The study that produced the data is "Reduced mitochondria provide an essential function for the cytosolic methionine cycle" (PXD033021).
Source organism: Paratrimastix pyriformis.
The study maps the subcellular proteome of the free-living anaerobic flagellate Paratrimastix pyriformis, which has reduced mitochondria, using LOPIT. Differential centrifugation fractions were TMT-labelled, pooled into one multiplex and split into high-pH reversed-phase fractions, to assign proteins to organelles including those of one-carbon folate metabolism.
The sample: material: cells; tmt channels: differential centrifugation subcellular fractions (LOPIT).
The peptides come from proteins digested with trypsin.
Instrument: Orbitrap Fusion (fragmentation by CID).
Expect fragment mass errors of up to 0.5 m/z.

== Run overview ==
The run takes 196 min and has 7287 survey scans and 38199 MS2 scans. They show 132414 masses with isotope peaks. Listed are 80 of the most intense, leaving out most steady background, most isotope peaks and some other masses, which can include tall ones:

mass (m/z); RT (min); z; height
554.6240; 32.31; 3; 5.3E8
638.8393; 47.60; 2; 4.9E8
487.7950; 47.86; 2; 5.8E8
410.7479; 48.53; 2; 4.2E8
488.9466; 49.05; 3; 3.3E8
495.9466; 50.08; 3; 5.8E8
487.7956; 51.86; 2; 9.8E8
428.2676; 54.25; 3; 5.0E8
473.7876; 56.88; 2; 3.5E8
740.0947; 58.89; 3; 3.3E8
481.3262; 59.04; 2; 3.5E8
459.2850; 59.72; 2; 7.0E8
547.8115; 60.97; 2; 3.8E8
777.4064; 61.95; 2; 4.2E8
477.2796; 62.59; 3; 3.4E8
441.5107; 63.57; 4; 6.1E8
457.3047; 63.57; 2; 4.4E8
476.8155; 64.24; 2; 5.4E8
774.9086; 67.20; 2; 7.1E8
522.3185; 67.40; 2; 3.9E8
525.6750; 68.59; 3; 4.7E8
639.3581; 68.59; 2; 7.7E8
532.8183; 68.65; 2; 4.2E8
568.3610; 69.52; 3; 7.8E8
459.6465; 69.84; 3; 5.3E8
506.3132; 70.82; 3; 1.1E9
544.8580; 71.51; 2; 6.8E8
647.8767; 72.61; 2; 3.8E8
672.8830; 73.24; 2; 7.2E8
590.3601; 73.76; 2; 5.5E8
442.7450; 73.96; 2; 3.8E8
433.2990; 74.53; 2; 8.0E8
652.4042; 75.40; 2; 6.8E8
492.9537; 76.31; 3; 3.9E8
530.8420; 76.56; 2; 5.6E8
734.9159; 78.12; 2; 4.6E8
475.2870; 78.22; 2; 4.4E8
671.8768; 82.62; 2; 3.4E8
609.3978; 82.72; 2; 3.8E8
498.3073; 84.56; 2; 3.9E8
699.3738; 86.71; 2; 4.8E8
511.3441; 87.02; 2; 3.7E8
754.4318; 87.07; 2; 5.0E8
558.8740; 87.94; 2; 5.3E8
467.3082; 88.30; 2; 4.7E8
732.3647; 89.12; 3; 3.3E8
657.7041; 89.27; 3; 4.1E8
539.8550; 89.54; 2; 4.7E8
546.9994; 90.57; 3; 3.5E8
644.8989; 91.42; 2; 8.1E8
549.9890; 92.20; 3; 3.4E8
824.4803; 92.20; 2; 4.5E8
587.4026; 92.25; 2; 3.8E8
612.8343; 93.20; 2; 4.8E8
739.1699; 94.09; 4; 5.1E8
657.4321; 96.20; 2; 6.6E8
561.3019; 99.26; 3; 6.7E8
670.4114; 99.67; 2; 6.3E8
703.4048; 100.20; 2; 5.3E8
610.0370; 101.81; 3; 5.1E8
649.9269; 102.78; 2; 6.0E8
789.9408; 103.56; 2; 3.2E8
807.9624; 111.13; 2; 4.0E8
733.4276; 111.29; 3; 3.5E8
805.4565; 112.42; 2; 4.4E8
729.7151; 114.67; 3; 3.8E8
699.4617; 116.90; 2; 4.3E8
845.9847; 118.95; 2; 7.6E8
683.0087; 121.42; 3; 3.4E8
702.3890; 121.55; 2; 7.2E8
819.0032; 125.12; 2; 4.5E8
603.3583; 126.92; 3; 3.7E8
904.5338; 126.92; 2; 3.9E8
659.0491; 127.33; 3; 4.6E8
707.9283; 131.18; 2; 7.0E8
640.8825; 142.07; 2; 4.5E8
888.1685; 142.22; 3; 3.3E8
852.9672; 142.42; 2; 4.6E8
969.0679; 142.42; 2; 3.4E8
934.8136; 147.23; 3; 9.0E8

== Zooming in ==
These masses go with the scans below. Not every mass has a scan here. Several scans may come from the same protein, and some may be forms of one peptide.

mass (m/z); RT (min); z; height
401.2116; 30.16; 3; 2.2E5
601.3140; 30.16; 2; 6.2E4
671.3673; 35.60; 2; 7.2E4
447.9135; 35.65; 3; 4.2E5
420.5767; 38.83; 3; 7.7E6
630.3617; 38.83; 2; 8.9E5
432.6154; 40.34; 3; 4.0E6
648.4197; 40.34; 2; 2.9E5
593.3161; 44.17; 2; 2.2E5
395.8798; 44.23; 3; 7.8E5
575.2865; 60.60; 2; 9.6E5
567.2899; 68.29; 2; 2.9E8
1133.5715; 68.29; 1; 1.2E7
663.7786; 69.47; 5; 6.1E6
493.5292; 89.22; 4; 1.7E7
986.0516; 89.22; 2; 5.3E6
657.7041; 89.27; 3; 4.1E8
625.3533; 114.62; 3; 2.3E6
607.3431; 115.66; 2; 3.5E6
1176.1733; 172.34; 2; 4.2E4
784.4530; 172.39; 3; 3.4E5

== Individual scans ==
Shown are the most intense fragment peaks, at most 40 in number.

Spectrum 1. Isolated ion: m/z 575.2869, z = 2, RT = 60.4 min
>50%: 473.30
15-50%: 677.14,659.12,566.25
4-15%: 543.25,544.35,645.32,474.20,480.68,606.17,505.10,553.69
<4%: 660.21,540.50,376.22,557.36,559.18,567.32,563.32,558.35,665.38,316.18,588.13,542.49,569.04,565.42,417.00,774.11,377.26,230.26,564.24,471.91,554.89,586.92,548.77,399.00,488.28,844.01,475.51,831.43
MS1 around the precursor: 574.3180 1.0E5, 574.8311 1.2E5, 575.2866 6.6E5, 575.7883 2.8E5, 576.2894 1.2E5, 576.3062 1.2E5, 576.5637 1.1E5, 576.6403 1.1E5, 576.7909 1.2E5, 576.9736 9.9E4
Annotation: {"y1 +K(+229.16)": 376.22, "y2 +P": 473.30, "y3 +A": 544.35, "y4 +T": 645.32, "y7 2+ +EGE": 480.68, "b4": 505.10, "b5 +T": 606.17, "b6 +A": 677.14, "b5-H2O": 588.13, "b6-H2O": 659.12, "precursor-H2O 2+": 566.25, "y2 isotope": 474.20}
Ranked matches:
* (+42.01)-M(+15.99)EGETAPK(+229.16): confident
Protein: 60S ribosomal protein L36 (PAPYR_3021, A0ABQ8UQQ6)

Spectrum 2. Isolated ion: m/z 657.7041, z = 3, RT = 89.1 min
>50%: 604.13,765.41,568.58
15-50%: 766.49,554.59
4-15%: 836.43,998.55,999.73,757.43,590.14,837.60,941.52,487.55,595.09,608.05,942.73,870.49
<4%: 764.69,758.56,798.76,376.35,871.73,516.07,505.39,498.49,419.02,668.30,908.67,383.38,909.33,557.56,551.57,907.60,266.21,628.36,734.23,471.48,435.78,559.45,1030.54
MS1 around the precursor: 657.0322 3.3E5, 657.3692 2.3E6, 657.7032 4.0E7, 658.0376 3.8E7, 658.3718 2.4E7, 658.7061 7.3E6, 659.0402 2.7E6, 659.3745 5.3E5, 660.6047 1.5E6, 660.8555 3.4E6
Annotation: {"y1 +K(+229.16)": 376.35, "y2 +E": 505.39, "y3 +Y": 668.30, "y4 +P": 765.41, "y5 +A": 836.43, "y7 +GH": 1030.54, "y9 2+ +IA": 608.05, "b4": 628.36, "b6 +EI": 870.49, "b7 +A": 941.52, "b8 +G": 998.55, "b9 2+ +H": 568.58, "b10 2+ +A": 604.13, "b5 or y12 2+": 757.43, "y4 isotope": 766.49, "y5 isotope": 837.60}
Ranked matches:
* (+229.16)-EVVAEIAGHAPYEK(+229.16): confident
Protein: 60S ribosomal protein L36 (PAPYR_3021, A0ABQ8UQQ6)

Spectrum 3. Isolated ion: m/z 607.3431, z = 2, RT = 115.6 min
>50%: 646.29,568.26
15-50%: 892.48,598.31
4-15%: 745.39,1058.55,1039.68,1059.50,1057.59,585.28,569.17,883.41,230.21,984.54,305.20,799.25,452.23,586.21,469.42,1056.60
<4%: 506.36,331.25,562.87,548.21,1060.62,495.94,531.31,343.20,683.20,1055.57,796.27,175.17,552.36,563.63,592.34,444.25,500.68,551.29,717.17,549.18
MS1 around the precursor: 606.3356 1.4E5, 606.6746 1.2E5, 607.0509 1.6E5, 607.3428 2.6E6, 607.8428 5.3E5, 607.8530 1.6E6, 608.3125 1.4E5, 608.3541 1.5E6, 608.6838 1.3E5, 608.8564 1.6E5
Annotation: {"y1 +R": 175.17, "y4 +VFF": 568.26, "y7 +SLD": 883.41, "b1 +(+229.16)-T": 331.25, "b3 +SL": 531.31, "b4 +D": 646.29, "b5 +V": 745.39, "b6 +F": 892.48, "b7 +F": 1039.68, "y2-NH3": 305.20, "y3-NH3": 452.23, "y4-NH3": 551.29, "precursor-H2O 2+": 598.31, "y4 isotope": 569.17}
Ranked matches:
* (+229.16)-TSLDVFFR: confident
Protein: Adaptor protein complex 4 (AP-4) (PAPYR_5907, A0ABQ8UJF9)

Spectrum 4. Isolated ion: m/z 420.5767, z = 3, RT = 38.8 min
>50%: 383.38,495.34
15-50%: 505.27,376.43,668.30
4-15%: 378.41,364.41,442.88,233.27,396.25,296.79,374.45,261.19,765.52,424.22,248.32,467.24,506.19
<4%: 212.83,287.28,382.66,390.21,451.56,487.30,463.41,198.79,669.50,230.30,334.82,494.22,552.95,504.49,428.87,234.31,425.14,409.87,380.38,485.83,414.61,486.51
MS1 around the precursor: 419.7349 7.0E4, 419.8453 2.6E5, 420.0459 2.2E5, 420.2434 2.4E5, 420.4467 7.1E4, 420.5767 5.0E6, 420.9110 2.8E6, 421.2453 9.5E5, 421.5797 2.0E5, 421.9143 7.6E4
Against scan 2, this peptide measures about 711.38 Da lighter. Shared peaks include scan 2's y1, y2, y3 and y4. Shifted by that mass, divided by the ion's charge: scan 2's b8 to 287.28 (b1 here), b9 2+ to 212.83 (b2 2+ here), b10 2+ to 248.32 (b3 2+ here).
Annotation: {"y1 +K(+229.16)": 376.43, "y2 +E": 505.27, "y3 +Y": 668.30, "y3 2+": 334.82, "y4 +P": 765.52, "y4 2+": 383.38, "b1 +(+229.16)-G": 287.28, "b2 +H": 424.22, "b2 2+": 212.83, "b3 +A": 495.34, "b3 2+": 248.32, "b4 2+ +P": 296.79, "b5 2+ +Y": 378.41, "b6 2+ +E": 442.88, "a2": 396.25, "b2 isotope": 425.14, "y2 isotope": 506.19}
Ranked matches:
* (+229.16)-GHAPYEK(+229.16): confident
Protein: 60S ribosomal protein L36 (PAPYR_3021, A0ABQ8UQQ6)

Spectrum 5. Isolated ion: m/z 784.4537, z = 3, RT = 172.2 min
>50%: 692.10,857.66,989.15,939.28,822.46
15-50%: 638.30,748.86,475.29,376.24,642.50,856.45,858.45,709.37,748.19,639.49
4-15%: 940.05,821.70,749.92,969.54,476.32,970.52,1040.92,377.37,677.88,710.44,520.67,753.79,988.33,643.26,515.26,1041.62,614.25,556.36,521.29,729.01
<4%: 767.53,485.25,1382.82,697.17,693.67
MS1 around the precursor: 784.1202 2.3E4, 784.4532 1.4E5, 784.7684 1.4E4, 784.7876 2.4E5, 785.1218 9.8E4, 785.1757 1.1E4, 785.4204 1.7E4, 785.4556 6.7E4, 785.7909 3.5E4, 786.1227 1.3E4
Annotation: {"y1 +K(+229.16)": 376.24, "y2 +V": 475.29, "y3 +Y": 638.30, "y5 +FA": 856.45, "b3 +(+229.16)-GDL": 515.26, "b9 2+": 556.36, "b10 2+ +D": 614.25, "b11 2+ +G": 642.50, "b13 2+ +VI": 748.86, "b15 2+ +FA": 857.66, "b16 2+ +Y": 939.28, "y11 2+ or b12 2+": 692.10, "y4 or b5": 709.37, "y13 2+ or b14 2+": 821.70, "y6 or b7": 969.54, "y1 isotope": 377.37, "y2 isotope": 476.32, "y3 isotope": 639.49}
Ranked matches:
* (+229.16)-GDLPPIFAADGVIFAYVK(+229.16): confident
Protein: Adaptor protein complex 4 (AP-4) (PAPYR_5907, A0ABQ8UJF9)

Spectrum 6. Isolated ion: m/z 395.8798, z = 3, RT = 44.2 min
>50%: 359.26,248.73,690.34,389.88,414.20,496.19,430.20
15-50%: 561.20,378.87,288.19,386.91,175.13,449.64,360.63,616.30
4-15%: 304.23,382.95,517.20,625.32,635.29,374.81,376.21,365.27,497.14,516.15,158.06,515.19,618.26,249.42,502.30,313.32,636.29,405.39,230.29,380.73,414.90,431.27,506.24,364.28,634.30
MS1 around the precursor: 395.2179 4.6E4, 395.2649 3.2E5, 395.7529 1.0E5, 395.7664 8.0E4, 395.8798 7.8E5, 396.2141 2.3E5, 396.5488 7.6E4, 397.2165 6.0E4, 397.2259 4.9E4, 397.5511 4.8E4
Annotation: {"y1 +R": 175.13, "y2 +L": 288.19, "y3 +A": 359.26, "y4 +H": 496.19, "y4 2+": 248.73, "y5 +E": 625.32, "y5 2+": 313.32, "y6 2+ +M": 378.87, "b2 +(+229.16)-AE": 430.20, "b3 +M": 561.20, "b4 +E": 690.34, "b5 2+ +H": 414.20, "b6 2+ +A": 449.64, "b7 2+ +L": 506.24, "y1-NH3": 158.06, "y5-H2O 2+": 304.23, "precursor-H2O 3+": 389.88, "b2 isotope": 431.27, "y4 isotope": 497.14}
Ranked matches:
* (+229.16)-AEMEHALR: confident
Protein: 60S ribosomal protein L36 (PAPYR_3021, A0ABQ8UQQ6)

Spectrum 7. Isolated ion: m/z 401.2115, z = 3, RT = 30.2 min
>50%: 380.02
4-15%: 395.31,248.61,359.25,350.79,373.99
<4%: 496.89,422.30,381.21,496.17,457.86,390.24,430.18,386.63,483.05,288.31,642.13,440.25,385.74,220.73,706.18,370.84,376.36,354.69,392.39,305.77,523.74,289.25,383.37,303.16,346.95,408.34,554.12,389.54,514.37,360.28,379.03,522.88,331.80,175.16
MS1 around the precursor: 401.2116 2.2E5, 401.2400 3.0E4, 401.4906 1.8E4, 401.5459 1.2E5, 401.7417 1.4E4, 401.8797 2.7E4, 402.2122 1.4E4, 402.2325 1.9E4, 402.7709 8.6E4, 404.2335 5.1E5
Against scan 6, the neutral mass is about 16.00 Da heavier. Recurring here: scan 6's b2, y3, y4 and y4 2+. Shifted by that mass, divided by the ion's charge: that scan's b5 2+ to 422.30, b6 2+ to 457.86, y6 2+ to 386.63.
Annotation: {"y3 +ALR": 359.25, "y4 +H": 496.17, "y4 2+": 248.61, "y6 2+ +M(+15.99)E": 386.63, "b2 +(+229.16)-AE": 430.18, "b5 2+ +M(+15.99)EH": 422.30, "b6 2+ +A": 457.86, "precursor-H2O 3+": 395.31, "y3 isotope": 360.28}
Ranked matches:
* (+229.16)-AEM(+15.99)EHALR: confident
Protein: 60S ribosomal protein L36 (PAPYR_3021, A0ABQ8UQQ6)

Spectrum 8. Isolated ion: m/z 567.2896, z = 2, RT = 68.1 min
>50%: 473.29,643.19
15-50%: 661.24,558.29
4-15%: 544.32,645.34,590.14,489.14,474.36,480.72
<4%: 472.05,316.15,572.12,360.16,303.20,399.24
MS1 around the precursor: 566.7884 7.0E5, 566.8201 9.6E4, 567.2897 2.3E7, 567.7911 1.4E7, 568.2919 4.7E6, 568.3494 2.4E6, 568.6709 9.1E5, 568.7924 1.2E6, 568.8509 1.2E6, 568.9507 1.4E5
Against scan 1, this peptide measures about 15.99 Da lighter. Recurring here: scan 1's y2, y3, y4 and y7 2+. Moved by the same mass: that scan's b4 to 489.14, b5 to 590.14, b6 to 661.24.
Annotation: {"y2 +PK(+229.16)": 473.29, "y3 +A": 544.32, "y4 +T": 645.34, "y7 2+ +EGE": 480.72, "b4": 489.14, "b5 +T": 590.14, "b6 +A": 661.24, "b5-H2O": 572.12, "b6-H2O": 643.19, "precursor-H2O 2+": 558.29, "y2 isotope": 474.36}
Ranked matches:
* (+42.01)-MEGETAPK(+229.16): confident
Protein: 60S ribosomal protein L36 (PAPYR_3021, A0ABQ8UQQ6)

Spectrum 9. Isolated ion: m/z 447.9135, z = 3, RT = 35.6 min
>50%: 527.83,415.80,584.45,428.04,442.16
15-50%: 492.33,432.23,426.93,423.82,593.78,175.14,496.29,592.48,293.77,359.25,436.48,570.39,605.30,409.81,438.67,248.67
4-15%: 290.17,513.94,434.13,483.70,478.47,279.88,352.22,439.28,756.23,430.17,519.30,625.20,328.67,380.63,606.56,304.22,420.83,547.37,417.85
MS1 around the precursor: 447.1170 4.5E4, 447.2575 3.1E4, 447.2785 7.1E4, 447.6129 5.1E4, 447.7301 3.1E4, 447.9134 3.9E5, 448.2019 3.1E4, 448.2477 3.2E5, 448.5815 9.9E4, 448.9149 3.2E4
Compared with scan 6, this peptide measures about 156.10 Da heavier. Shared peaks include that scan's y1, y3, y4, y4 2+ and y5. Shifted by that mass, divided by the ion's charge: that scan's b5 2+ to 492.33 (b6 2+ here), b6 2+ to 527.83 (b7 2+ here), b7 2+ to 584.45 (b8 2+ here).
Annotation: {"y1 +R": 175.14, "y3 +AL": 359.25, "y4 +H": 496.29, "y4 2+": 248.67, "y5 +E": 625.20, "y6 +M": 756.23, "b3 2+ +(+229.16)-RAE": 293.77, "b5 2+ +ME": 423.82, "b6 2+ +H": 492.33, "b6 3+": 328.67, "b7 2+ +A": 527.83, "b7 3+": 352.22, "b8 2+ +L": 584.45, "y5-H2O 2+": 304.22, "b2-H2O": 439.28, "precursor-H2O 3+": 442.16}
Ranked matches:
* (+229.16)-RAEMEHALR: confident
Protein: 60S ribosomal protein L36 (PAPYR_3021, A0ABQ8UQQ6)

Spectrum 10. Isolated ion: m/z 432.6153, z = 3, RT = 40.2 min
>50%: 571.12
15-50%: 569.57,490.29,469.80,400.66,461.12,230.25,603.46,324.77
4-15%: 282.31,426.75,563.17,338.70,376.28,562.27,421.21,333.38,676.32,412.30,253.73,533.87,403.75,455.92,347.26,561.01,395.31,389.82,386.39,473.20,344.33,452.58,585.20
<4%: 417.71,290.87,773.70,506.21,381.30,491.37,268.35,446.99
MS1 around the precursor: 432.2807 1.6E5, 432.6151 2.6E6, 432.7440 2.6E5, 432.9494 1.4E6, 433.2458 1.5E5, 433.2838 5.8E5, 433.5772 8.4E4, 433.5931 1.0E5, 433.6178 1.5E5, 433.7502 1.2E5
Annotation: {"y1 +K(+229.16)": 376.28, "y2 +N": 490.29, "y3 +L": 603.46, "y5 +GL": 773.70, "y6 2+ +H": 455.92, "b1 +(+229.16)-R": 386.39, "b3 2+ +HG": 290.87, "b4 2+ +L": 347.26, "b5 2+ +L": 403.75, "b6 2+ +N": 461.12, "b3-H2O": 562.27, "b4-NH3 2+ or b4-H2O 2+": 338.70, "precursor-H2O 3+": 426.75, "y2 isotope": 491.37}
Ranked matches:
* (+229.16)-RHGLLNK(+229.16): confident
Protein: 60S ribosomal protein L36 (PAPYR_3021, A0ABQ8UQQ6)

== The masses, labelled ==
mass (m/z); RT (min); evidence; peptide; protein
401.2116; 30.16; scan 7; (+229.16)-AEM(+15.99)EHALR; 60S ribosomal protein L36 (A0ABQ8UQQ6)
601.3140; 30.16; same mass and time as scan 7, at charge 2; (+229.16)-AEM(+15.99)EHALR; 60S ribosomal protein L36 (A0ABQ8UQQ6)
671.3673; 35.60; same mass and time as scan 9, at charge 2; (+229.16)-RAEMEHALR; 60S ribosomal protein L36 (A0ABQ8UQQ6)
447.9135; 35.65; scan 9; (+229.16)-RAEMEHALR; 60S ribosomal protein L36 (A0ABQ8UQQ6)
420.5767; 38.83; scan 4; (+229.16)-GHAPYEK(+229.16); 60S ribosomal protein L36 (A0ABQ8UQQ6)
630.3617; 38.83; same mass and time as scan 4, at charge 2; (+229.16)-GHAPYEK(+229.16); 60S ribosomal protein L36 (A0ABQ8UQQ6)
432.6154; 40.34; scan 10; (+229.16)-RHGLLNK(+229.16); 60S ribosomal protein L36 (A0ABQ8UQQ6)
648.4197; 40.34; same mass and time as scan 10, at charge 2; (+229.16)-RHGLLNK(+229.16); 60S ribosomal protein L36 (A0ABQ8UQQ6)
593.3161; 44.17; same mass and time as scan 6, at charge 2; (+229.16)-AEMEHALR; 60S ribosomal protein L36 (A0ABQ8UQQ6)
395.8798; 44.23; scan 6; (+229.16)-AEMEHALR; 60S ribosomal protein L36 (A0ABQ8UQQ6)
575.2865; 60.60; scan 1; (+42.01)-M(+15.99)EGETAPK(+229.16); 60S ribosomal protein L36 (A0ABQ8UQQ6)
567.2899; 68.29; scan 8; (+42.01)-MEGETAPK(+229.16); 60S ribosomal protein L36 (A0ABQ8UQQ6)
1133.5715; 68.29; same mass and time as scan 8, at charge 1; (+42.01)-MEGETAPK(+229.16); 60S ribosomal protein L36 (A0ABQ8UQQ6)
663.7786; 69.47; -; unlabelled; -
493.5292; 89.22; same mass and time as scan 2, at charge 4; (+229.16)-EVVAEIAGHAPYEK(+229.16); 60S ribosomal protein L36 (A0ABQ8UQQ6)
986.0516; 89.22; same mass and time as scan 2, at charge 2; (+229.16)-EVVAEIAGHAPYEK(+229.16); 60S ribosomal protein L36 (A0ABQ8UQQ6)
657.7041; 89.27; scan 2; (+229.16)-EVVAEIAGHAPYEK(+229.16); 60S ribosomal protein L36 (A0ABQ8UQQ6)
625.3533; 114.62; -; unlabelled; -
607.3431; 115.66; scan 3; (+229.16)-TSLDVFFR; Adaptor protein complex 4 (AP-4) (A0ABQ8UJF9)
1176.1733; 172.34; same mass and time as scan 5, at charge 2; (+229.16)-GDLPPIFAADGVIFAYVK(+229.16); Adaptor protein complex 4 (AP-4) (A0ABQ8UJF9)
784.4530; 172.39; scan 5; (+229.16)-GDLPPIFAADGVIFAYVK(+229.16); Adaptor protein complex 4 (AP-4) (A0ABQ8UJF9)

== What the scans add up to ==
- Scans 1, 2, 4, 6, 7, 8, 9 and 10: 6 peptides of 60S ribosomal protein L36 (PAPYR_3021, A0ABQ8UQQ6). These scans cover residues 1-8, 21-27, 34-47 and 79-87 of its 100 residues.
- Scans 3 and 5: 2 peptides of Adaptor protein complex 4 (AP-4) (PAPYR_5907, A0ABQ8UJF9). These scans cover residues 825-832 and 839-856 of its 1212 residues.